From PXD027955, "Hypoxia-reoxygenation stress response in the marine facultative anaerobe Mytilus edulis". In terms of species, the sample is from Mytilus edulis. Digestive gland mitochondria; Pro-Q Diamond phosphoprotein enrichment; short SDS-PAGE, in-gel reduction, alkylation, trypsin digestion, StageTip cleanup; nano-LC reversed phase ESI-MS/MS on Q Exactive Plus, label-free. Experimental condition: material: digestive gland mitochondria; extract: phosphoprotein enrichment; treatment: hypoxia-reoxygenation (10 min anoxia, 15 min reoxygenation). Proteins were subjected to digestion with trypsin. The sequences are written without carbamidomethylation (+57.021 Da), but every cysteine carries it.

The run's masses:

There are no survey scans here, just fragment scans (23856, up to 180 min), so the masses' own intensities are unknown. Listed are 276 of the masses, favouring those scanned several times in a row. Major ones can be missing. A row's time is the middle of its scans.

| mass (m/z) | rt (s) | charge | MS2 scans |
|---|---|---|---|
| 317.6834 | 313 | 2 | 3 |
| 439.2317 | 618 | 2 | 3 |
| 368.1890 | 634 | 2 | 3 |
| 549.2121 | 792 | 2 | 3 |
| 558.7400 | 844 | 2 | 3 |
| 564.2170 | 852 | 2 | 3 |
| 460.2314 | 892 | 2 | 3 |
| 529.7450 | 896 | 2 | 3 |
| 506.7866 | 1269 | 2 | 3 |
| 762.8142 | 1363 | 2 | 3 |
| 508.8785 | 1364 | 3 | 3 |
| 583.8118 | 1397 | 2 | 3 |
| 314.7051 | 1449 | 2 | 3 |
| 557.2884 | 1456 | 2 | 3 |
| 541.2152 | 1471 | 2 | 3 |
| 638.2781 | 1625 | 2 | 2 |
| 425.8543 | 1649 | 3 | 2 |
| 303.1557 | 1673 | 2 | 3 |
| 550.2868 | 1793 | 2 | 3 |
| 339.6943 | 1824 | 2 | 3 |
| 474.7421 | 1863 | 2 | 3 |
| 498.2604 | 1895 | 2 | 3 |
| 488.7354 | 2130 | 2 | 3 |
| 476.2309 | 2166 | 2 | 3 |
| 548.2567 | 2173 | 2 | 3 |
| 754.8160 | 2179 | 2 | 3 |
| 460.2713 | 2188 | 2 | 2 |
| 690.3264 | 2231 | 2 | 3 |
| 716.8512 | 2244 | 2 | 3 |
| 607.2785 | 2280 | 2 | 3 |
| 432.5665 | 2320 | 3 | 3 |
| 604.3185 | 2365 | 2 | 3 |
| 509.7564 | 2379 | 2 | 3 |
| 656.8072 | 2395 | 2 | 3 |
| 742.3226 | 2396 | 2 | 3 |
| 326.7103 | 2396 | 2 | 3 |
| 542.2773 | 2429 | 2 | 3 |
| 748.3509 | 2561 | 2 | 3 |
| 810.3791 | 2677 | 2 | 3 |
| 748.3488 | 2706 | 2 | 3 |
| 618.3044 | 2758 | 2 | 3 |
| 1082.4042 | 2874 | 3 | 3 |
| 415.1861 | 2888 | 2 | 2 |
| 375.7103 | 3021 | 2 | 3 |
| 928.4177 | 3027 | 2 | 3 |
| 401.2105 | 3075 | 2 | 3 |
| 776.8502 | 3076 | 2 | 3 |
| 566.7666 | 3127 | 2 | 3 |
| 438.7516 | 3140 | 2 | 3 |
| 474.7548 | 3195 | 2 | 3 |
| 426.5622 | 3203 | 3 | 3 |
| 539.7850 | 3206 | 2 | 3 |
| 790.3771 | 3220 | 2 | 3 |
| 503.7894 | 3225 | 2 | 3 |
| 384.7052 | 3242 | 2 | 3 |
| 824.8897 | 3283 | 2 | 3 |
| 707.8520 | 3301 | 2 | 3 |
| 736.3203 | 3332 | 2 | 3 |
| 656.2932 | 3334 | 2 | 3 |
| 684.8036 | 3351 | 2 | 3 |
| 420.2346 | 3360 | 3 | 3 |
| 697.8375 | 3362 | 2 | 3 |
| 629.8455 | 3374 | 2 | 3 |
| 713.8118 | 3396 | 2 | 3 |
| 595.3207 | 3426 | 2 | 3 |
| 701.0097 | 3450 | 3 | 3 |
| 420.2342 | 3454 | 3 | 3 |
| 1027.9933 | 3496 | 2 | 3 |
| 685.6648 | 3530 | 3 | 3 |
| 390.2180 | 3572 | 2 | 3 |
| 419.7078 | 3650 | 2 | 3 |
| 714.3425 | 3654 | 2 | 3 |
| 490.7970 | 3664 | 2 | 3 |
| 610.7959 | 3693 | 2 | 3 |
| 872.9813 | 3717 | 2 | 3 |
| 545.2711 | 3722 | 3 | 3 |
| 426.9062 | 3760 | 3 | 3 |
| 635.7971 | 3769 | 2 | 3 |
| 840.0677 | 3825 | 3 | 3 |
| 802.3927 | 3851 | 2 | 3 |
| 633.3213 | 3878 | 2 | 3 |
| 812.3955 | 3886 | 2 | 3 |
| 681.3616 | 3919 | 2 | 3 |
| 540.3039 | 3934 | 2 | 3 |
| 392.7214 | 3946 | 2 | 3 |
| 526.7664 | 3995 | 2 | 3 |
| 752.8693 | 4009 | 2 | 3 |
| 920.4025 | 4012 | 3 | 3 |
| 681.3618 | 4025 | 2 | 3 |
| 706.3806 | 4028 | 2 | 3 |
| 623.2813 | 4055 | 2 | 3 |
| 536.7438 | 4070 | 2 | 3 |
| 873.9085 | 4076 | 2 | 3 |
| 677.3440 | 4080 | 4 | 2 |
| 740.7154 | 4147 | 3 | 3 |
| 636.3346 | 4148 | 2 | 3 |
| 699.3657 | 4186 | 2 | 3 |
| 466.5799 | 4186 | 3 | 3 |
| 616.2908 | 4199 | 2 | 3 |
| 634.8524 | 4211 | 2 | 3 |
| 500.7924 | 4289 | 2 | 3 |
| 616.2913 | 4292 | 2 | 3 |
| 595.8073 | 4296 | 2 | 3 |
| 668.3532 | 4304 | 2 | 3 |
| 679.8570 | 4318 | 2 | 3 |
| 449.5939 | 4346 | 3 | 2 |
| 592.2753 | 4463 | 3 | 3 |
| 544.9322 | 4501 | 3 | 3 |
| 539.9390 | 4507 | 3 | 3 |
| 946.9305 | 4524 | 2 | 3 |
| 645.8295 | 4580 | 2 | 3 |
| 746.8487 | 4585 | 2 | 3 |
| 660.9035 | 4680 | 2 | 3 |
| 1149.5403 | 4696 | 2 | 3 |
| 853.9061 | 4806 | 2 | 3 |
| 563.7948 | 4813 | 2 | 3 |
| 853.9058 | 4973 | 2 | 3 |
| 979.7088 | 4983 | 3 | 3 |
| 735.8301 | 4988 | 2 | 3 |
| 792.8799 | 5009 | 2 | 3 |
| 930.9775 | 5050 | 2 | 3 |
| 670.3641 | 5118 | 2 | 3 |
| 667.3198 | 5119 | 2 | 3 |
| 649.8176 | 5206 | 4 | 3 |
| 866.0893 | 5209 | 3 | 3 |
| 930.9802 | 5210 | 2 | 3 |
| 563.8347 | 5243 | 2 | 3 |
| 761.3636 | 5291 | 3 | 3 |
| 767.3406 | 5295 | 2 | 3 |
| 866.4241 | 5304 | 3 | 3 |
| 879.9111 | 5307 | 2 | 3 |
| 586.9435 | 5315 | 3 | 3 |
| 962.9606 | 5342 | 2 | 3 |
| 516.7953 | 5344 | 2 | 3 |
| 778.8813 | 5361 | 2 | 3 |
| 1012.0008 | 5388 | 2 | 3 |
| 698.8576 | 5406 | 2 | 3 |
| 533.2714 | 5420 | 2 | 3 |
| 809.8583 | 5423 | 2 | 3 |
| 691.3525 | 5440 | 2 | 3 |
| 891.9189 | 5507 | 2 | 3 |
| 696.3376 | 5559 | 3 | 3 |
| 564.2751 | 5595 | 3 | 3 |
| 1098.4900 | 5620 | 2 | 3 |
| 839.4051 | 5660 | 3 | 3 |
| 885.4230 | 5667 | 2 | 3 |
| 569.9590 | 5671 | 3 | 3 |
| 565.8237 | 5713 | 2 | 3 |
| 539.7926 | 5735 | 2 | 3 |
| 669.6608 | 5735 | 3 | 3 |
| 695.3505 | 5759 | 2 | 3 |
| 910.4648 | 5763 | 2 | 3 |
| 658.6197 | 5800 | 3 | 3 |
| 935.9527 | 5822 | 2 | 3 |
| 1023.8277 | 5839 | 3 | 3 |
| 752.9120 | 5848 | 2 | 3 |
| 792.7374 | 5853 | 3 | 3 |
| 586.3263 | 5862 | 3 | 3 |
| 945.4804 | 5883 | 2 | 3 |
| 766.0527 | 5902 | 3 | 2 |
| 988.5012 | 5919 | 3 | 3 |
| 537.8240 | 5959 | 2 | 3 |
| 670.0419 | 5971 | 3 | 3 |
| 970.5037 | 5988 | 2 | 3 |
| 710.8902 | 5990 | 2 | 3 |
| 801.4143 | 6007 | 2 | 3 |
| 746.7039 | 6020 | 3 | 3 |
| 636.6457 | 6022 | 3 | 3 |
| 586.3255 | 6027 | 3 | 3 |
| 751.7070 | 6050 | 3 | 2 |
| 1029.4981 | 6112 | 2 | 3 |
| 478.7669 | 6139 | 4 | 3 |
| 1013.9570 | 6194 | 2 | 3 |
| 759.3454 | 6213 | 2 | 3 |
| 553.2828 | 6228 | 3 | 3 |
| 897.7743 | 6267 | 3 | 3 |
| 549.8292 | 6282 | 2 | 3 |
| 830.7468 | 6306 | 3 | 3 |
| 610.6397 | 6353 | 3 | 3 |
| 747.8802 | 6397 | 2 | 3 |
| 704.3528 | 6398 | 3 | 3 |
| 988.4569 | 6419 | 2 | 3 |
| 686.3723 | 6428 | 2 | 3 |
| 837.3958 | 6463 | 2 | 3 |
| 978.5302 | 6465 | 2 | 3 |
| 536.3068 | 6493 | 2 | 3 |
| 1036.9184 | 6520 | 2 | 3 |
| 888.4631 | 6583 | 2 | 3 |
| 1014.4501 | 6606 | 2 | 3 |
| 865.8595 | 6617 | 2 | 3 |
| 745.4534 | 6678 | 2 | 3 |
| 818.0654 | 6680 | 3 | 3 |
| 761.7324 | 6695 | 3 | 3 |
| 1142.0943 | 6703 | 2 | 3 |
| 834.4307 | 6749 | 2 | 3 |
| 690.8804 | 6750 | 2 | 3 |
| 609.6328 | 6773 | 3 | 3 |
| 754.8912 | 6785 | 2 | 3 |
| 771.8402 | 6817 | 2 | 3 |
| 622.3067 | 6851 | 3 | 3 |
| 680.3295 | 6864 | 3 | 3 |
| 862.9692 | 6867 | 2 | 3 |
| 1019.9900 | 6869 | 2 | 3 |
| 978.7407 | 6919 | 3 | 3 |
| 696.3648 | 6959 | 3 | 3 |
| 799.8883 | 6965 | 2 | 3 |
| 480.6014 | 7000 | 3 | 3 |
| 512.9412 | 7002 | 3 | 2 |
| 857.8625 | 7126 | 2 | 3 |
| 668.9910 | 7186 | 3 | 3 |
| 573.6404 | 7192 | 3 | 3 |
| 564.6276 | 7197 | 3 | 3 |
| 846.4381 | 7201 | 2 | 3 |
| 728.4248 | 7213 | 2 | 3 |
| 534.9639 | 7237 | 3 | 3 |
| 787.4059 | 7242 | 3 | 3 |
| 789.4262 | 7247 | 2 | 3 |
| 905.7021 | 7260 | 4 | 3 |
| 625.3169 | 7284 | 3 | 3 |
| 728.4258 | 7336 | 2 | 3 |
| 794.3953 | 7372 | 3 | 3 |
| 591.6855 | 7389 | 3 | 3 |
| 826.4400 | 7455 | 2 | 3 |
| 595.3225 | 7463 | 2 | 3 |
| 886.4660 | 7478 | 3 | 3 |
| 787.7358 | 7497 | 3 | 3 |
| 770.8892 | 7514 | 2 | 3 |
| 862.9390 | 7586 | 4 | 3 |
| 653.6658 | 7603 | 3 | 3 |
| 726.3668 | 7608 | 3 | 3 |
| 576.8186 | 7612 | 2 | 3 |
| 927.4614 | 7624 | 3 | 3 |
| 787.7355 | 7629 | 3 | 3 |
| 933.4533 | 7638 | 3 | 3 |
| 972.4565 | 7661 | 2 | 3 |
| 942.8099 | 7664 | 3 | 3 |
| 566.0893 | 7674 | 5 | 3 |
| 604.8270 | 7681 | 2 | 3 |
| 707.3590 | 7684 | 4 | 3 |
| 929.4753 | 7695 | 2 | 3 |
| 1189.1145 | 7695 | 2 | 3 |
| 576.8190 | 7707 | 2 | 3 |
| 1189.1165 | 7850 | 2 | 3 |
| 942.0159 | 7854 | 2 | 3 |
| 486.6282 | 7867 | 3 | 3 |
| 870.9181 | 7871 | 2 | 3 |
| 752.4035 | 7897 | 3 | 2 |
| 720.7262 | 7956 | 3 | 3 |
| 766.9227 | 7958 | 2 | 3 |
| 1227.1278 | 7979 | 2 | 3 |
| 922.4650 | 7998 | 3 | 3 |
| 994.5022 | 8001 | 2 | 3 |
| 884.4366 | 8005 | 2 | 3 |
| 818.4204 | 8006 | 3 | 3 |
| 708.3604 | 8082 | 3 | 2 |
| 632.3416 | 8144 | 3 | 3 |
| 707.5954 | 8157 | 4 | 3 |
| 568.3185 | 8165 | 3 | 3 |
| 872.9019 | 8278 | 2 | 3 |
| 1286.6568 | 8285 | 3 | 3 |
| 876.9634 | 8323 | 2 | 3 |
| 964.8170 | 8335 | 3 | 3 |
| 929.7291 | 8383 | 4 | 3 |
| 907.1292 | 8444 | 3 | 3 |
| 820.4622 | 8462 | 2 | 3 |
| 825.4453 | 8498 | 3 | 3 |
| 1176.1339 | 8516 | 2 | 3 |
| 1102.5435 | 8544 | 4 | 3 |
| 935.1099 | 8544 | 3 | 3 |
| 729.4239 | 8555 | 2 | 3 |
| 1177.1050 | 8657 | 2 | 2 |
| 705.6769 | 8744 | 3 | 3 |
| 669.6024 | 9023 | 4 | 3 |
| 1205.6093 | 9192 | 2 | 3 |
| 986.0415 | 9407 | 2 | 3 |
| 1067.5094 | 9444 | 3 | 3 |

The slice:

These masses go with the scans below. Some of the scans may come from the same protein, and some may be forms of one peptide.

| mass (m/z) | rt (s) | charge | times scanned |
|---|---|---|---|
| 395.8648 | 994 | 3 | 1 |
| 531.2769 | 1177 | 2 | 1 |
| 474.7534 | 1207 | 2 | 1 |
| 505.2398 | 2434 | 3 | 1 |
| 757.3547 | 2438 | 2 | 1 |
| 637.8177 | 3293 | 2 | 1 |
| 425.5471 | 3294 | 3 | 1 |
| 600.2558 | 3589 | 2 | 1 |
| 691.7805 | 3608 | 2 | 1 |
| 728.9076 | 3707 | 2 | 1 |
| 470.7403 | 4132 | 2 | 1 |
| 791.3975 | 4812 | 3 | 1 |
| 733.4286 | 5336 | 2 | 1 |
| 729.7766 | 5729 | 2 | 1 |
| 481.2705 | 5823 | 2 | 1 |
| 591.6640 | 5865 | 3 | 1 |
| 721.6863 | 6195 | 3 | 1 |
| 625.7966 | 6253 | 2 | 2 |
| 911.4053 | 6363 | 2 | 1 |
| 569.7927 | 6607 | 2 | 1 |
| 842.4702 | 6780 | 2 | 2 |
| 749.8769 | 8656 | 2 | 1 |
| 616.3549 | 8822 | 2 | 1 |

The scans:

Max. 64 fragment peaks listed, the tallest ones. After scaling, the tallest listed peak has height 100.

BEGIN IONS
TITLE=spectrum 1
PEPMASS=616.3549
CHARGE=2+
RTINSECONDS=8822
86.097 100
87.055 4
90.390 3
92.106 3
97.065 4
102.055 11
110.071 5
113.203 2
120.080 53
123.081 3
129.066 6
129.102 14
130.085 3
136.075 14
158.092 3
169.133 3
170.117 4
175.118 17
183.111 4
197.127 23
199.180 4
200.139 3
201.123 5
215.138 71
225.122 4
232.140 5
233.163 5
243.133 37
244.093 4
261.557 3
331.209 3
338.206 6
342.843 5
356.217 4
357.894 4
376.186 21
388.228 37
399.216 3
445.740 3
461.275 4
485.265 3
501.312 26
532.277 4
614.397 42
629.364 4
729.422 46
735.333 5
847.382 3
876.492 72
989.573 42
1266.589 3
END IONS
Suggested sequence: EIIFDLLGVGR
Assignment confidence: very high
Fragment matches:
86.10: immonium L/I
876.49: y8
215.14: a2
120.08: immonium F
729.42: y7
614.40: y6
989.57: y9
243.13: b2
388.23: y4
501.31: y5
376.19: internal IFD
175.12: y1
102.06: a1
338.21: b3-H2O
232.14: y2
225.12: b2-H2O
356.22: b3
158.09: y1-NH3
331.21: y3

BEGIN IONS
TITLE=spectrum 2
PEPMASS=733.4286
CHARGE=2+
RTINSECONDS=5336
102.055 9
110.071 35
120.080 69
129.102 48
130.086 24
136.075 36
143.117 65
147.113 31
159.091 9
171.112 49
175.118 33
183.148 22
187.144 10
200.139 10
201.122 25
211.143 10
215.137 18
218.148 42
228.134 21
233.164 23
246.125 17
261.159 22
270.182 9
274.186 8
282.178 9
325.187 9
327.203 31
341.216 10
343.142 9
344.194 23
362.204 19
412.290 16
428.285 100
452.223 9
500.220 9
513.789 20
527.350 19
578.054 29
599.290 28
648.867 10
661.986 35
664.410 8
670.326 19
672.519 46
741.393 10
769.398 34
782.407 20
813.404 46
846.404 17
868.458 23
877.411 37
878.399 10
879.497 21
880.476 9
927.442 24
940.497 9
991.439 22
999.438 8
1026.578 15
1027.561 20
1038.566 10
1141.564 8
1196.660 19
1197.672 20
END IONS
Suggested sequence: GIVGLFSQHVPIAK
Assignment confidence: very high
Fragment matches:
428.29: y4
120.08: immonium F
143.12: a2
171.11: b2
129.10: y1-H2O
218.15: y2
110.07: immonium H
147.11: y1
327.20: b4
201.12: y2-NH3
130.09: y1-NH3
879.50: y8
1197.67: y11 13C
513.79: y9++
1196.66: y11
527.35: y5
1026.58: y9
1038.57: b10
200.14: y2-H2O
282.18: internal PIA
500.22: internal FSQH
452.22: internal SQHV
270.18: b3
664.41: y6

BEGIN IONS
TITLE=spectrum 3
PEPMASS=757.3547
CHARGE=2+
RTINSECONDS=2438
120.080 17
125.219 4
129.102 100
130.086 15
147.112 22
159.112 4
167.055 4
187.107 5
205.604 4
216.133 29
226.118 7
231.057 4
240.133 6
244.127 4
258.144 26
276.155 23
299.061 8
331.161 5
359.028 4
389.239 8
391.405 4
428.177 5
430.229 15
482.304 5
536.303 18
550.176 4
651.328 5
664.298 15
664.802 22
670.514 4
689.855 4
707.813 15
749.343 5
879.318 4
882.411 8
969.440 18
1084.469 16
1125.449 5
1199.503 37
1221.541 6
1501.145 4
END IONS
Suggested sequence: VSKDDSGSSDFIEK
Assignment confidence: very high
Fragment matches:
129.10: y1-H2O
1199.50: y11
216.13: internal SK
258.14: y2-H2O
276.16: y2
147.11: y1
664.80: y12++ 13C
536.30: y4
969.44: y9
120.08: immonium F
1084.47: y10
130.09: y1-NH3
664.30: y12++
707.81: y13++
430.23: b4
389.24: y3
882.41: y8
1221.54: b12-NH3
1125.45: b11
651.33: y5
187.11: b2
331.16: internal SKD
159.11: a2
231.06: internal DD
244.13: internal KD

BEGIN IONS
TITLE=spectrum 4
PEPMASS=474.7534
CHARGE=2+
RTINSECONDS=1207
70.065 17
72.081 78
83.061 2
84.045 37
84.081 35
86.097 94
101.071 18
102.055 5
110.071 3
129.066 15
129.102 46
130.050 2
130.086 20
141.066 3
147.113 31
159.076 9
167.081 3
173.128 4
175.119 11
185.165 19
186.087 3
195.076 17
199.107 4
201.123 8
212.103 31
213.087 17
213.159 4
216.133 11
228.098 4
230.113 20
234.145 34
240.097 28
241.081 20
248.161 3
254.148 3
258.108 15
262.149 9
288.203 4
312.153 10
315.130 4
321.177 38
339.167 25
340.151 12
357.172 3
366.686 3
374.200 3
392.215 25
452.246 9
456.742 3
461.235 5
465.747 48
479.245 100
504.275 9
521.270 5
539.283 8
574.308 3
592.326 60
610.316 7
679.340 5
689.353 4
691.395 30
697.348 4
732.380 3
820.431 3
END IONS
Suggested sequence: QEVISASSK
Assignment confidence: very high
Fragment matches:
479.25: y5
86.10: immonium L/I
72.08: immonium V
592.33: y6
465.75: precursor-H2O++
129.10: y1-H2O
321.18: y3
84.05: immonium E-H2O
84.08: immonium K-NH3
234.15: y2
147.11: y1
691.40: y7
240.10: b2-H2O
339.17: b3-H2O
392.22: y4
230.11: a2
241.08: b2-NH3
130.09: y1-NH3
185.17: internal VI-CO
101.07: a1
258.11: b2
340.15: b3-NH3
216.13: y2-H2O
159.08: internal SA
452.25: b4-H2O
539.28: b5-H2O
201.12: internal IS
610.32: b6-H2O
461.24: y5-H2O
102.06: immonium E
697.35: b7-H2O
213.16: internal VI
173.13: internal IS-CO
357.17: b3
374.20: y4-H2O
820.43: y8
141.07: internal SA-H2O

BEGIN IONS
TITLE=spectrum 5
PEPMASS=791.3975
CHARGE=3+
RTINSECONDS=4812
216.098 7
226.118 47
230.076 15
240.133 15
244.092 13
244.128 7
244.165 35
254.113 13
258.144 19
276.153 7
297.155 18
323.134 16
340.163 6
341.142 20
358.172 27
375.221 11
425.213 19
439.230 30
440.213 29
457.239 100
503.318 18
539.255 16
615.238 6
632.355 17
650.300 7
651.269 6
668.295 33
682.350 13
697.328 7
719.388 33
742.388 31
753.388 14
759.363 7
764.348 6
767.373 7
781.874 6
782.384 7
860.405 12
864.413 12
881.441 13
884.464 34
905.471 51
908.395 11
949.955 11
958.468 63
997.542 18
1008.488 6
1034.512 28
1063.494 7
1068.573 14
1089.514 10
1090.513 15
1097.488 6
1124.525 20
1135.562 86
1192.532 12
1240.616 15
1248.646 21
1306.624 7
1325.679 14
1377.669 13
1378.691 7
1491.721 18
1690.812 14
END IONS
Suggested sequence: NDKVPQAQNEITEWSEKVEK
Assignment confidence: very high
Fragment matches:
457.24: b4
1135.56: y9
958.47: y16++
905.47: y7
226.12: internal PQ
719.39: y6
668.30: internal PQAQNE
439.23: b4-H2O
440.21: b4-NH3
1034.51: y8
358.17: b3
1248.65: y10
341.14: b3-NH3
1124.53: b10
258.14: y2-H2O
425.21: internal PQAQ
503.32: y4
1491.72: y12
297.16: internal PQA
632.36: y5
539.26: internal PQAQN
230.08: b2
753.39: b7
1690.81: y14
881.44: b8
244.09: internal NE
682.35: b6
1377.67: y11
864.41: b8-NH3
375.22: y3
949.96: y16-NH3++
276.15: y2
244.13: internal DK
216.10: internal NE-CO
340.16: b3-H2O

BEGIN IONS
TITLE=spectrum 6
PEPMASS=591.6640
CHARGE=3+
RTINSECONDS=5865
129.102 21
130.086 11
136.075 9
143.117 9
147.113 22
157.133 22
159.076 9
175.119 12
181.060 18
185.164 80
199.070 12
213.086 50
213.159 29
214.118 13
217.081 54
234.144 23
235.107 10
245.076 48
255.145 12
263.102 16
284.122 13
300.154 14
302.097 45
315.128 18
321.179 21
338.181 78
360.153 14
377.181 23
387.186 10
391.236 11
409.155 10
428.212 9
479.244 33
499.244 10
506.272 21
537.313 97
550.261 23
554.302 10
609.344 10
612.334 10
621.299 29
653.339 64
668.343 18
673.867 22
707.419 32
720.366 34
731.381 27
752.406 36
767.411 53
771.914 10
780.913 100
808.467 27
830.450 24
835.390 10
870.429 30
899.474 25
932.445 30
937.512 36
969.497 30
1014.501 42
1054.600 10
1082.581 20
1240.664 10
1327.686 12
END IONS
Relative to scan 4, this peptide measures about 824.48 Da heavier. Shared peaks include scan 4's y1, y2, y3 and y5. Shifted by that mass: scan 4's b2 to 1082.58 (b9 here).
Suggested sequence: IVVDELRQEVISASSK
Assignment confidence: very high
Fragment matches:
780.91: y14++
185.16: a2
479.24: y5
213.16: b2
731.38: y13++
830.45: y15++
234.14: y2
673.87: y12++
147.11: y1
129.10: y1-H2O
321.18: y3
1082.58: b9
130.09: y1-NH3
609.34: y11++
771.91: y14-H2O++
Probably co-isolated: DEGIVNYMIK (2+), giving b2 245.08, b3 302.10, y3 391.24, y4 554.30, y5 668.34, y6 767.41, y8 937.51

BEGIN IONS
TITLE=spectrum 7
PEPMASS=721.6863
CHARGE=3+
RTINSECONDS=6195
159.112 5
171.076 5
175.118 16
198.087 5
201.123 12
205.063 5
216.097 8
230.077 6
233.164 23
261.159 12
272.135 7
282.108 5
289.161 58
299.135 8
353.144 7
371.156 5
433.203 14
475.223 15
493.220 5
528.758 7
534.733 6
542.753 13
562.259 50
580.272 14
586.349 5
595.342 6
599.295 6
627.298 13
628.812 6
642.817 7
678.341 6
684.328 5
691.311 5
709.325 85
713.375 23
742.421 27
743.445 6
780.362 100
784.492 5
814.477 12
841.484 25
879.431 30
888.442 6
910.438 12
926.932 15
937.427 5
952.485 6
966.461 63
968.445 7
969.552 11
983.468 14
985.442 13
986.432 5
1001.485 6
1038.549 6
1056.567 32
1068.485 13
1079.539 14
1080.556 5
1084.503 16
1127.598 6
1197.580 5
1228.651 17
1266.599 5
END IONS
Suggested sequence: LFDNHDKDVLSVAFSADNR
Assignment confidence: very high
Fragment matches:
780.36: y7
709.33: y6
966.46: y9
289.16: y2
562.26: y5
879.43: y8
233.16: a2
175.12: y1
1084.50: b9
475.22: y4
1079.54: y10
985.44: b8
542.75: b9++
627.30: b5
261.16: b2
201.12: internal LS
642.82: b11++
272.14: y2-NH3
230.08: internal DN
599.30: b10++
493.22: b8++
1266.60: b11-H2O
1197.58: b10
691.31: y6-H2O

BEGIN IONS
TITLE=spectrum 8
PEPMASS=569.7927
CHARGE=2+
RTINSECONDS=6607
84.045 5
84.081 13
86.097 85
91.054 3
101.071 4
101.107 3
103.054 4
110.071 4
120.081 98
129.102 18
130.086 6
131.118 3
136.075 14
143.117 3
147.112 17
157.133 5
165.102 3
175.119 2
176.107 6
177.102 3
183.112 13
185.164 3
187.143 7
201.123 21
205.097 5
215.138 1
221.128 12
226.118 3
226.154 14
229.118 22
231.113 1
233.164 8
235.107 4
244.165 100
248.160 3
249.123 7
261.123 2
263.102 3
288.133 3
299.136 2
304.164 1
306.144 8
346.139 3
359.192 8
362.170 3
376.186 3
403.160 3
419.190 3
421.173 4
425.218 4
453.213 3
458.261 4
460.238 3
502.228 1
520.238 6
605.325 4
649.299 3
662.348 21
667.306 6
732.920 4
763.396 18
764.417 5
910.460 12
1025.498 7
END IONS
Suggested sequence: LDFTGFVDPK
Assignment confidence: very high
Fragment matches:
244.17: y2
120.08: immonium F
86.10: immonium L/I
229.12: b2
662.35: y6
201.12: a2
763.40: y7
129.10: y1-H2O
147.11: y1
226.15: y2-H2O
84.08: immonium K-NH3
221.13: internal FT-CO
910.46: y8
306.14: internal FTG
359.19: y3
1025.50: y9
249.12: internal FT
130.09: y1-NH3
205.10: internal GF
235.11: internal DF-CO
458.26: y4
421.17: internal DFTG
605.33: y5
101.11: immonium K
362.17: internal FVD
419.19: internal GFVD
376.19: b3
263.10: internal DF
453.21: internal FTGF
177.10: internal GF-CO
288.13: internal FTG-H2O
304.16: internal GFV
231.11: internal FT-H2O

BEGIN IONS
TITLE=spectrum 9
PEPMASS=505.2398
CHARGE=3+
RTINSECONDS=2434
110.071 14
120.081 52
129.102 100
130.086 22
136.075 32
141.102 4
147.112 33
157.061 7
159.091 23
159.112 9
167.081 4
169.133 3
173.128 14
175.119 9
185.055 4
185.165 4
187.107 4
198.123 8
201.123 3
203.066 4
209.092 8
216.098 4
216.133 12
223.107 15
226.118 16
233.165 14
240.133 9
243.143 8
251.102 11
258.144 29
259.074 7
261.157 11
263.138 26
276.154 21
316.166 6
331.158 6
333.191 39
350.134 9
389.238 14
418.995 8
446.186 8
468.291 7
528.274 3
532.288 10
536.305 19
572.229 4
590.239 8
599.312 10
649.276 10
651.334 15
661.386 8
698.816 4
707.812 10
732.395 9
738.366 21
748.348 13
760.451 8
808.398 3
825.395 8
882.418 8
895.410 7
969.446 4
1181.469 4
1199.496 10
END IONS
Same neutral mass as scan 3, at another charge and at about the same time. Shared peaks include scan 3's y2, y3, y4, y5, y8, y9, y11 and y13++.
Suggested sequence: VSKDDSGSSDFIEK
Assignment confidence: very high
Fragment matches:
129.10: y1-H2O
120.08: immonium F
147.11: y1
258.14: y2-H2O
130.09: y1-NH3
276.15: y2
738.37: y6
536.31: y4
651.33: y5
389.24: y3
707.81: y13++
1199.50: y11
350.13: internal SDF
159.11: a2
882.42: y8
825.40: y7
446.19: internal SKDD
331.16: internal SKD
969.45: y9
187.11: b2
698.82: y13-H2O++

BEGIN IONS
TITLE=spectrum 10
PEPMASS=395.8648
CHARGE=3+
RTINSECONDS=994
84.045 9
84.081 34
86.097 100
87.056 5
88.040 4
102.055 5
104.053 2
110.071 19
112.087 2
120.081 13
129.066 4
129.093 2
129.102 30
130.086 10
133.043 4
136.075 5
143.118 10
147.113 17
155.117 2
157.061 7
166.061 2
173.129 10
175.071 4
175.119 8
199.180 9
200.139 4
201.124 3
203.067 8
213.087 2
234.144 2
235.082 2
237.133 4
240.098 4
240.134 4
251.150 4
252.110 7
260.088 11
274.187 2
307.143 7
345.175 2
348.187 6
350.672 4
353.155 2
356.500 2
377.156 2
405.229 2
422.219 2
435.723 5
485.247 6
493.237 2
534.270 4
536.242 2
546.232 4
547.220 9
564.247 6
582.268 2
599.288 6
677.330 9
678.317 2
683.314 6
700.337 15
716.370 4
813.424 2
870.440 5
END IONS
Suggested sequence: LSDGLTNHNSK
Assignment confidence: very high
Fragment matches:
86.10: immonium L/I
84.08: immonium K-NH3
129.10: y1-H2O
110.07: immonium H
147.11: y1
700.34: y6
260.09: internal SDG
130.09: y1-NH3
173.13: a2
203.07: internal SD
252.11: internal NH
348.19: y3
485.25: y4
683.31: y6-NH3
599.29: y5
435.72: y8++
87.06: immonium N
870.44: y8
175.07: internal SD-CO
350.67: y6++
88.04: immonium D
201.12: b2
234.14: y2
353.16: internal TNH
582.27: y5-NH3
493.24: y9++
813.42: y7

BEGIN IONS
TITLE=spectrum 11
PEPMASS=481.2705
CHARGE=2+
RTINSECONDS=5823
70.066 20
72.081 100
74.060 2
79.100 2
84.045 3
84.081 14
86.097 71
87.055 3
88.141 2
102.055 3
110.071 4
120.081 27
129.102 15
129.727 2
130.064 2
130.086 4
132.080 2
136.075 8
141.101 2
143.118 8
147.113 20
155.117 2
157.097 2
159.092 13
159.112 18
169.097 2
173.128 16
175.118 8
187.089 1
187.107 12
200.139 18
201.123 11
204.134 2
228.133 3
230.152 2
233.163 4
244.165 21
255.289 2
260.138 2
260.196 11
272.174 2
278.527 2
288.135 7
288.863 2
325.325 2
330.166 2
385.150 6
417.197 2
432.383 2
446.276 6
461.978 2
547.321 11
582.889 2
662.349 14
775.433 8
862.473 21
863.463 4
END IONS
Suggested sequence: VSLDTWLK
Assignment confidence: very high
Fragment matches:
72.08: immonium V
86.10: immonium L/I
862.47: y7
147.11: y1
159.11: a2
173.13: internal SL-CO
129.10: y1-H2O
662.35: y5
84.08: immonium K-NH3
159.09: immonium W
187.11: b2
260.20: y2
547.32: y4
201.12: internal SL
775.43: y6
288.14: internal TW
446.28: y3
130.09: y1-NH3
417.20: internal SLDT
330.17: internal LDT
260.14: internal TW-CO
169.10: b2-H2O
74.06: immonium T

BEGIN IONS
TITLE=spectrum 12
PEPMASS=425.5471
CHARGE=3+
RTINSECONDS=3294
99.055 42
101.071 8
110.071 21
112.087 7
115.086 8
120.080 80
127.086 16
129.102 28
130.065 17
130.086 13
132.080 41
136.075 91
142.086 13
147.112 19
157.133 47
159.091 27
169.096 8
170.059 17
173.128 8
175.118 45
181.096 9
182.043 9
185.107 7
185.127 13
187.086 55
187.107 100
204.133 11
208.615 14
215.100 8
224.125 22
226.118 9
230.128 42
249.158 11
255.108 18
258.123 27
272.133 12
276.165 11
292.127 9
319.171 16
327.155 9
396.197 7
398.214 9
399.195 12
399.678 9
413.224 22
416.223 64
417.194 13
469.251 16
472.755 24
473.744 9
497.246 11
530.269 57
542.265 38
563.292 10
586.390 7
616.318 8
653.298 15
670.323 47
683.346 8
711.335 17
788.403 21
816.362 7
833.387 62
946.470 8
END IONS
Suggested sequence: AWALYQEHTR
Assignment confidence: very high
Fragment matches:
136.08: immonium Y
833.39: y6
670.32: y5
175.12: y1
230.13: a2
542.27: y4
159.09: immonium W
258.12: b2
413.22: y3
110.07: immonium H
653.30: y5-NH3
417.19: y6++
276.17: y2
473.74: y7++
327.16: y5-NH3++
101.07: immonium Q
946.47: y7
396.20: y3-NH3
112.09: immonium R-NH3
816.36: y6-NH3

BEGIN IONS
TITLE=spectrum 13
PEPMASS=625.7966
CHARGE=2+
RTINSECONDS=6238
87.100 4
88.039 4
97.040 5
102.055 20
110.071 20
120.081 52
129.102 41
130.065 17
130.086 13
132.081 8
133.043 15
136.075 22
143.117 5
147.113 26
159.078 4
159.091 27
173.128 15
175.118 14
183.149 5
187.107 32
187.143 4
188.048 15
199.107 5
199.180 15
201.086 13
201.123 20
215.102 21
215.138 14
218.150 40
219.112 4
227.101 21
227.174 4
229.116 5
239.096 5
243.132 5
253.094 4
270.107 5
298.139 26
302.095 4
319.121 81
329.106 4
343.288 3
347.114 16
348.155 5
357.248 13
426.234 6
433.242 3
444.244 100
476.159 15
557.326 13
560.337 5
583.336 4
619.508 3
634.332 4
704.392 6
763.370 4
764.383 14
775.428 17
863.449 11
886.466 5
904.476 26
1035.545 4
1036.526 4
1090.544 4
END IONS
Suggested sequence: CWEAFLPEAK
Assignment confidence: very high
Fragment matches:
444.24: y4
319.12: a2
120.08: immonium F
129.10: y1-H2O
218.15: y2
159.09: immonium W
298.14: internal PEA
904.48: y8
147.11: y1
227.10: internal PE
201.12: y2-NH3
102.06: immonium E
775.43: y7
347.11: b2
476.16: b3
133.04: a1
130.09: y1-NH3
557.33: y5
201.09: internal EA
704.39: y6
426.23: y4-H2O
886.47: y8-H2O
348.16: internal EAF
199.11: internal PE-CO
219.11: internal AF
329.11: b2-H2O
1090.54: y9

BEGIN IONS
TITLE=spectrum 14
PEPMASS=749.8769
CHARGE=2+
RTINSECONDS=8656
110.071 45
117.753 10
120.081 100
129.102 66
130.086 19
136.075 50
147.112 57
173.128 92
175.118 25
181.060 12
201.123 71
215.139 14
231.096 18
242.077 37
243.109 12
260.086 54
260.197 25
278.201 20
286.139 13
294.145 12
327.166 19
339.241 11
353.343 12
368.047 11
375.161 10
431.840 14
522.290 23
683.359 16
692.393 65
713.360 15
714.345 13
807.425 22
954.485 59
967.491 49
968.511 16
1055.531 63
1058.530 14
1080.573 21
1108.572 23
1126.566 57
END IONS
Suggested sequence: GDSLATFDGLFDLK
Assignment confidence: very high
Fragment matches:
120.08: immonium F
173.13: internal SL-CO
201.12: internal SL
129.10: y1-H2O
692.39: y6
1055.53: y9
954.49: y8
1126.57: y10
147.11: y1
260.09: b3
242.08: b3-H2O
260.20: y2
1108.57: y10-H2O
522.29: y4
807.43: y7
130.09: y1-NH3
286.14: internal DGL

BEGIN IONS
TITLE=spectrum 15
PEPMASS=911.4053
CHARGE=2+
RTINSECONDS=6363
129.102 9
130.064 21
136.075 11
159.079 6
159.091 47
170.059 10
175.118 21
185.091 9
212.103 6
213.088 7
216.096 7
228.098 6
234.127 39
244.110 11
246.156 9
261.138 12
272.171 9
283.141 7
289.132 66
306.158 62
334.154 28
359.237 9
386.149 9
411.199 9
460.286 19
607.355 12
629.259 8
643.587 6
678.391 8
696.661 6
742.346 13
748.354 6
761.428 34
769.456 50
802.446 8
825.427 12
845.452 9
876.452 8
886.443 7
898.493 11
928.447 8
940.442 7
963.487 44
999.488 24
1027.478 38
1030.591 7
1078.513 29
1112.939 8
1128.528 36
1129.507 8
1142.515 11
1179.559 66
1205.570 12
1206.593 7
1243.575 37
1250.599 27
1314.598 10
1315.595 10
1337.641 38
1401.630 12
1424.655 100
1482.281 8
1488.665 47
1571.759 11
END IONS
Suggested sequence: WFSSATDSDM[Oxidation]AFTLAR
Assignment confidence: very high
Fragment matches:
1424.66: y14-CH4SO
1179.56: y11-CH4SO
306.16: a2
1488.67: y14
159.09: immonium W
963.49: y9-CH4SO
1027.48: y9
761.43: y7-CH4SO
1078.51: y10-CH4SO
334.15: b2
1250.60: y12-CH4SO
175.12: y1
460.29: y4
607.36: y5
1401.63: y13
825.43: y7
1142.52: y10
1315.60: y12 13C
1314.60: y12
246.16: y2
359.24: y3
876.45: y8-CH4SO
678.39: y6

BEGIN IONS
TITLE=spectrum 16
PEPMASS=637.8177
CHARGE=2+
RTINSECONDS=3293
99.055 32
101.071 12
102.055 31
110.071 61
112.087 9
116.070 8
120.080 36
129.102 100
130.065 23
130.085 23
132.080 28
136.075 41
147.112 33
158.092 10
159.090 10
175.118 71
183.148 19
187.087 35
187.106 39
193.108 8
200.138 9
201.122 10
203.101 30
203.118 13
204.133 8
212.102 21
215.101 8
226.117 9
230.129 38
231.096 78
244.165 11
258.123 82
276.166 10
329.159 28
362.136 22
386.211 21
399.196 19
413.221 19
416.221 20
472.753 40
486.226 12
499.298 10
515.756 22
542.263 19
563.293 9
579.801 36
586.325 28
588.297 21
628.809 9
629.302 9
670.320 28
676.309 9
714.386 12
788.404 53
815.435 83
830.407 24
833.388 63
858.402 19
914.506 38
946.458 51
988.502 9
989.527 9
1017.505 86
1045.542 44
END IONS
The same neutral mass as scan 12, in a different charge state and at about the same time. Recurring here: that scan's b2, y1, y2, y3, y4, y5, y6 and y7.
Suggested sequence: AWALYQEHTR
Assignment confidence: very high
Fragment matches:
1017.51: y8
258.12: b2
175.12: y1
833.39: y6
110.07: immonium H
946.46: y7
136.08: immonium Y
230.13: a2
102.06: immonium E
329.16: b3
670.32: y5
542.26: y4
413.22: y3
101.07: immonium Q
276.17: y2
158.09: y1-NH3
159.09: immonium W
628.81: precursor-H2O++
629.30: precursor-NH3++
112.09: immonium R-NH3

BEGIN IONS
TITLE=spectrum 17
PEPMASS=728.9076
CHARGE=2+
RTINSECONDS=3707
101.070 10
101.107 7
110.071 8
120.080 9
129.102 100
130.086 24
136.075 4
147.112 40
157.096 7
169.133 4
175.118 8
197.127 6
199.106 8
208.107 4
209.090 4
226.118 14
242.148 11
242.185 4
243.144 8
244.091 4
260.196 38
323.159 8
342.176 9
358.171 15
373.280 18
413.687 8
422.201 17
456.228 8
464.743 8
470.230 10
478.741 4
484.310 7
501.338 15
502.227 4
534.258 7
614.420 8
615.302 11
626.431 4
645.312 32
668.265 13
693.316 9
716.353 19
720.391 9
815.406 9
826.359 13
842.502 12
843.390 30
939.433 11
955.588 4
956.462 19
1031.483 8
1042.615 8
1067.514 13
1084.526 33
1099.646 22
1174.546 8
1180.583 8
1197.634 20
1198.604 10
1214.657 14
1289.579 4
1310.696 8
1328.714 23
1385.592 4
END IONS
Suggested sequence: KNDGSLNNIQIIK
Assignment confidence: very high
Fragment matches:
129.10: y1-H2O
147.11: y1
260.20: y2
1084.53: b10
843.39: b8
130.09: y1-NH3
1328.71: y12
1099.65: y10
1197.63: b11
956.46: b9
373.28: y3
422.20: b8++
501.34: y4
358.17: b3
1214.66: y11
226.12: b2-NH3
1067.51: b10-NH3
826.36: b8-NH3
842.50: y7
615.30: b6
242.15: internal IQ
101.07: immonium Q
470.23: b9-NH3++
342.18: internal LNN
720.39: precursor-NH3++
614.42: y5
1180.58: b11-NH3
1310.70: b12
243.14: b2
1042.62: y9
413.69: b8-NH3++
101.11: a1
534.26: b10-NH3++
484.31: y4-NH3
955.59: y8
478.74: b9++
242.19: y2-H2O
502.23: b5

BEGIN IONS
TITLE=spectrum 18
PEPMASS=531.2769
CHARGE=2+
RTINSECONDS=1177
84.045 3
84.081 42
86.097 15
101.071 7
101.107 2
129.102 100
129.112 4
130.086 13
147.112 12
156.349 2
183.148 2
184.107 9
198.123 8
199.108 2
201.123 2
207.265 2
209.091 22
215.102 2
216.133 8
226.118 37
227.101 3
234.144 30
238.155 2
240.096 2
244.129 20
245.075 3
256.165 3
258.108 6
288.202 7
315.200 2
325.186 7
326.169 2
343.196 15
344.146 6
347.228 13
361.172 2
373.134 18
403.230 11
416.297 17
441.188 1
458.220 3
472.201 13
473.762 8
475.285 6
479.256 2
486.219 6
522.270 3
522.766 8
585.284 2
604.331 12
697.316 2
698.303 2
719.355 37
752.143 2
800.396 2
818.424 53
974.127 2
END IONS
Suggested sequence: DKVDEQISK
Assignment confidence: very high
Fragment matches:
129.10: y1-H2O
818.42: y7
84.08: immonium K-NH3
719.36: y6
226.12: b2-H2O
234.14: y2
244.13: b2
373.13: internal DEQ
343.20: b3
86.10: immonium L/I
347.23: y3
130.09: y1-NH3
472.20: internal VDEQ
147.11: y1
604.33: y5
216.13: a2
522.77: precursor-NH3++
473.76: y8++
325.19: b3-H2O
101.07: immonium Q
344.15: internal VDE
486.22: internal DEQI
475.29: y4
258.11: internal EQ
245.08: internal DE
84.05: immonium E-H2O
227.10: b2-NH3
522.27: precursor-H2O++
458.22: b4
215.10: internal VD
697.32: b6-H2O
201.12: internal IS
101.11: immonium K
326.17: b3-NH3
698.30: b6-NH3
240.10: internal EQ-H2O
315.20: a3

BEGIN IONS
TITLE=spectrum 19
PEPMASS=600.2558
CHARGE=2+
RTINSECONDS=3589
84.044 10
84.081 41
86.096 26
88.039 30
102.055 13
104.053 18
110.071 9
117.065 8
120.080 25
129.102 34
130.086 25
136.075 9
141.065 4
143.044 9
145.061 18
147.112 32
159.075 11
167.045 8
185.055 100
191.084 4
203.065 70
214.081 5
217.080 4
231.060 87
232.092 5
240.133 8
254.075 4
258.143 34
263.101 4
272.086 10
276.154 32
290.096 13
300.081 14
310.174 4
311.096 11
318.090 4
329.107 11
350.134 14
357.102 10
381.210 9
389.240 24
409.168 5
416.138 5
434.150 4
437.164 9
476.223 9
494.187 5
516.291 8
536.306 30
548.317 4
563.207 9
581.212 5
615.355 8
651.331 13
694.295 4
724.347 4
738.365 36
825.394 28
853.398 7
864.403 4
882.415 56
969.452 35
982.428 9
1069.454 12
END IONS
Compared with scan 3, this peptide measures about 314.20 Da lighter. Recurring here: scan 3's y1, y2, y3, y4, y5, y8 and y9.
Suggested sequence: DDSGSSDFIEK
Assignment confidence: very high
Fragment matches:
231.06: b2
203.07: a2
882.42: y8
84.08: immonium K-NH3
738.37: y6
969.45: y9
129.10: y1-H2O
258.14: y2-H2O
147.11: y1
276.15: y2
536.31: y4
88.04: a1
825.39: y7
86.10: immonium L/I
120.08: immonium F
130.09: y1-NH3
389.24: y3
145.06: internal SG
350.13: internal SDF
300.08: b3-H2O
290.10: a3
651.33: y5
102.06: immonium E
357.10: b4-H2O
84.04: immonium E-H2O
476.22: y9-H2O++
437.16: internal SSDF
117.07: internal SG-CO
232.09: internal SGS
214.08: internal SGS-H2O
864.40: y8-H2O
263.10: internal DF
318.09: b3

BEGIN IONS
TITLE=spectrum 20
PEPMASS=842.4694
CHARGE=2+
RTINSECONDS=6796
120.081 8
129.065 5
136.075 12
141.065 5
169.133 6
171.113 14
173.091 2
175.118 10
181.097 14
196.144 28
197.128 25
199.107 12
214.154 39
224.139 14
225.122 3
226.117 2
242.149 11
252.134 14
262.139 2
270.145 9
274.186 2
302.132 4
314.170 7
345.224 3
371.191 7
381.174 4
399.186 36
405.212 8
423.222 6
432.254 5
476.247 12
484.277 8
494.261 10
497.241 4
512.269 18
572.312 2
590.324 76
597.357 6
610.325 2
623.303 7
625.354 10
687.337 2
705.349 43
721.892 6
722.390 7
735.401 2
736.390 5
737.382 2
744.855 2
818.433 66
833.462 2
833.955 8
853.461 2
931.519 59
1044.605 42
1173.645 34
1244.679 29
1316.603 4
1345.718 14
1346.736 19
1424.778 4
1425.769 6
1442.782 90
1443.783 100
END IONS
Suggested sequence: QLPTAELLLDGTSAVR
Assignment confidence: very high
Fragment matches:
1443.78: y14 13C
1442.78: y14
590.32: y6
818.43: y8
931.52: y9
705.35: y7
1044.61: y10
214.15: a2
399.19: internal PTAE
1173.65: y11
1244.68: y12
512.27: internal PTAEL
224.14: b2-H2O
1345.72: y13
171.11: internal AV
181.10: internal PT-H2O
252.13: internal PTA-H2O
199.11: internal PT
242.15: b2
625.35: internal PTAELL
494.26: b5-NH3
175.12: y1
270.15: internal PTA
833.96: precursor-NH3++
314.17: internal AEL
623.30: b6-NH3
722.39: y14++ 13C
1425.77: y14-H2O 13C
721.89: y14++
423.22: b4-NH3
736.39: b7-NH3
432.25: y4
1424.78: y14-H2O
302.13: internal TAE
345.22: y3
225.12: b2-NH3
833.46: precursor-H2O++
173.09: internal TA
687.34: y7-H2O
572.31: y6-H2O
735.40: b7-H2O
274.19: y2

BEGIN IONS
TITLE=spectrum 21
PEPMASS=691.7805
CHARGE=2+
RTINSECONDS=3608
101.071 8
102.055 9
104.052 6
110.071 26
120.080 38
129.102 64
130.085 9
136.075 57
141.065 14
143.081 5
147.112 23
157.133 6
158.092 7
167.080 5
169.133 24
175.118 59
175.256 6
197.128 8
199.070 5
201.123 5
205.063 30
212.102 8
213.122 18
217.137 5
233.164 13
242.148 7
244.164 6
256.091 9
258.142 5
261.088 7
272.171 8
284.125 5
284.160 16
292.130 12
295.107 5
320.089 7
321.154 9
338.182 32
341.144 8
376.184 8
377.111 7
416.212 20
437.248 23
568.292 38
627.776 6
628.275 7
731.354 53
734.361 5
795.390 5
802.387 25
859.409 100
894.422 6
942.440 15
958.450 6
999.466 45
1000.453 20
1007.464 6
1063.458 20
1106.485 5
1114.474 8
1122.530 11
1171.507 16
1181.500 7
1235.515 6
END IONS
Suggested sequence: M[Oxidation]GDGM[Oxidation]GAYMVYR
Assignment confidence: very high
Fragment matches:
859.41: y7
175.12: y1
136.08: immonium Y
731.35: y5
999.47: y9-CH4SO
568.29: y4
338.18: y2
205.06: b2
802.39: y6
437.25: y3
1063.46: y9
141.07: b2-CH4SO
292.13: internal GAY
256.09: b3-CH4SO
321.15: y2-NH3
158.09: y1-NH3
377.11: b4
320.09: b3
1235.52: y11
104.05: immonium M

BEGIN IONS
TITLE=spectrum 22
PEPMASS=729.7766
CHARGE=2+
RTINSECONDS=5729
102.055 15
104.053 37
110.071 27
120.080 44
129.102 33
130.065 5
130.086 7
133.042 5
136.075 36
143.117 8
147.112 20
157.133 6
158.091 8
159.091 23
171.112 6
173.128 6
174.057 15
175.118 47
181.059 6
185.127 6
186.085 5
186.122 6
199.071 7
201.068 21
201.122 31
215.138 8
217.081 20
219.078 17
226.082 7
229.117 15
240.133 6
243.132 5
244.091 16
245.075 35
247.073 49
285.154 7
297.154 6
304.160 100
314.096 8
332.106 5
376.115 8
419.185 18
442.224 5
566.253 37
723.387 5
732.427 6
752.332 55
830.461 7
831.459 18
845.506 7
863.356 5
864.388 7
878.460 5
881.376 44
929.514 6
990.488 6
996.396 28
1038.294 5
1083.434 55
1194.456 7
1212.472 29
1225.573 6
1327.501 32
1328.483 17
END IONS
Suggested sequence: MDESDEWFDER
Assignment confidence: very high
Fragment matches:
304.16: y2
1083.43: y8
752.33: y5
247.07: b2
175.12: y1
120.08: immonium F
881.38: y6
566.25: y4
104.05: immonium M
245.08: internal DE
1327.50: y10
1212.47: y9
996.40: y7
159.09: immonium W
217.08: internal ES
419.19: y3
219.08: a2
102.06: immonium E
376.12: b3
314.10: internal DES-H2O
158.09: y1-NH3
199.07: internal ES-H2O
1194.46: y9-H2O
863.36: y6-H2O
332.11: internal DES

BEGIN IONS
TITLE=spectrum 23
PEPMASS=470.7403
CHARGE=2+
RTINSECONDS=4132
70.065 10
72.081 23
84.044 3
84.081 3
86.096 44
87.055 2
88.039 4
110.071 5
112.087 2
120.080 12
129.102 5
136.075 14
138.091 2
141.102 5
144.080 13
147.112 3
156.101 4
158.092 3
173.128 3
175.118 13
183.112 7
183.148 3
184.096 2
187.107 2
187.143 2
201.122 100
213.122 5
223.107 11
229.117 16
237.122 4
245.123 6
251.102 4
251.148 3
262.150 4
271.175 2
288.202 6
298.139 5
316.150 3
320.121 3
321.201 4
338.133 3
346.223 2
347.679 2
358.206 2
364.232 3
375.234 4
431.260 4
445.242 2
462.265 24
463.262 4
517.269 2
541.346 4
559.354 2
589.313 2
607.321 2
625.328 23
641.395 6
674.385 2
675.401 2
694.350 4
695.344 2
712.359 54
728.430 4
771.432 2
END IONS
Suggested sequence: DLSYSLSR
Assignment confidence: very high
Fragment matches:
201.12: a2
712.36: y6
86.10: immonium L/I
462.27: y4
625.33: y5
229.12: b2
136.08: immonium Y
175.12: y1
223.11: internal SY-CO
245.12: y2-NH3
298.14: b3-H2O
251.10: internal SY
262.15: y2
694.35: y6-H2O
375.23: y3
88.04: a1
316.15: b3
158.09: y1-NH3
338.13: internal SYS
320.12: internal SYS-H2O
347.68: y6-H2O++
358.21: y3-NH3
607.32: y5-H2O
445.24: y4-NH3
112.09: immonium R-NH3

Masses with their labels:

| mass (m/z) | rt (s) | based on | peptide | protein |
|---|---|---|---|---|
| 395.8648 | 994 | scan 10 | LSDGLTNHNSK | TBC1D23 (A0A8S3QCV9) |
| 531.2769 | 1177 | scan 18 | DKVDEQISK | Tetraspanin (A0A8S3TXL2) |
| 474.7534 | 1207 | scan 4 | QEVISASSK | Small ribosomal subunit protein RACK1 (A0A8S3QRJ7) |
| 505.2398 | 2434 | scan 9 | VSKDDSGSSDFIEK | Sorting nexin-2 (A0A8S3R6G4) |
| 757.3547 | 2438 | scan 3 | VSKDDSGSSDFIEK | Sorting nexin-2 (A0A8S3R6G4) |
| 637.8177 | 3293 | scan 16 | AWALYQEHTR | Uncharacterized protein (A0A8S3U866) |
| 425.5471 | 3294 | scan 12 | AWALYQEHTR | Uncharacterized protein (A0A8S3U866) |
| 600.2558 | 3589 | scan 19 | DDSGSSDFIEK | Sorting nexin-2 (A0A8S3R6G4) |
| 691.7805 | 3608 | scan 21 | M[Oxidation]GDGM[Oxidation]GAYMVYR | Sorting nexin-2 (A0A8S3R6G4) |
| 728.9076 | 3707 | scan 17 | KNDGSLNNIQIIK | Acyl-CoA dehydrogenase family member 11 (A0A8S3VH60) |
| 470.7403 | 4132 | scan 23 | DLSYSLSR | Acyl-CoA dehydrogenase family member 11 (A0A8S3VH60) |
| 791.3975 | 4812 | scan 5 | NDKVPQAQNEITEWSEKVEK | Sorting nexin-2 (A0A8S3R6G4) |
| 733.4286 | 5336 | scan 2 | GIVGLFSQHVPIAK | Uncharacterized protein (A0A8S3QL15) |
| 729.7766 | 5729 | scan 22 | MDESDEWFDER | Sorting nexin-2 (A0A8S3R6G4) |
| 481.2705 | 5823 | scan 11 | VSLDTWLK | TBC1D23 (A0A8S3QCV9) |
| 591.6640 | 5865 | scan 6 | IVVDELRQEVISASSK | Small ribosomal subunit protein RACK1 (A0A8S3QRJ7) |
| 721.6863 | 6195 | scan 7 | LFDNHDKDVLSVAFSADNR | Small ribosomal subunit protein RACK1 (A0A8S3QRJ7) |
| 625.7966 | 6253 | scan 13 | CWEAFLPEAK | Sorting nexin-2 (A0A8S3R6G4) |
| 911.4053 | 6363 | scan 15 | WFSSATDSDM[Oxidation]AFTLAR | Acyl-CoA dehydrogenase family member 11 (A0A8S3VH60) |
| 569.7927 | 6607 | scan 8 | LDFTGFVDPK | Uncharacterized protein (A0A8S3QL15) |
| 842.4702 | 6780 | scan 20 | QLPTAELLLDGTSAVR | Acyl-CoA dehydrogenase family member 11 (A0A8S3VH60) |
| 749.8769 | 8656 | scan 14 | GDSLATFDGLFDLK | TBC1D23 (A0A8S3QCV9) |
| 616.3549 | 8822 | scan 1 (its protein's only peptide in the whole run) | EIIFDLLGVGR | Protein furry homolog,Protein furry,Protein furry homolog-like (A0A8S3R6R8) (rests on one peptide) |

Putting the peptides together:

- Scans 2 and 8: 2 peptides of Uncharacterized protein (MEDL_10603, A0A8S3QL15). These scans cover residues 62-75 and 254-263 of its 620 residues.
- Scans 3, 5, 9, 13, 19, 21 and 22: 6 peptides of Sorting nexin-2 (MEDL_19186, A0A8S3R6G4). These scans cover residues 124-135, 193-206, 272-282, 413-432 and 480-489 of its 492 residues.
- Scans 4, 6 and 7: 3 peptides of Small ribosomal subunit protein RACK1 (MEDL_12380, A0A8S3QRJ7). These scans cover residues 59-77 and 176-191 of its 206 residues.
- Scans 10, 11 and 14: 3 peptides of TBC1D23 (MEDL_9533, A0A8S3QCV9). These scans cover residues 17-30, 388-398 and 504-511 of its 624 residues.
- Scans 15, 17, 20 and 23: 4 peptides of Acyl-CoA dehydrogenase family member 11 (MEDL_67430, A0A8S3VH60). These scans cover residues 57-72, 96-108, 117-132 and 287-294 of its 349 residues.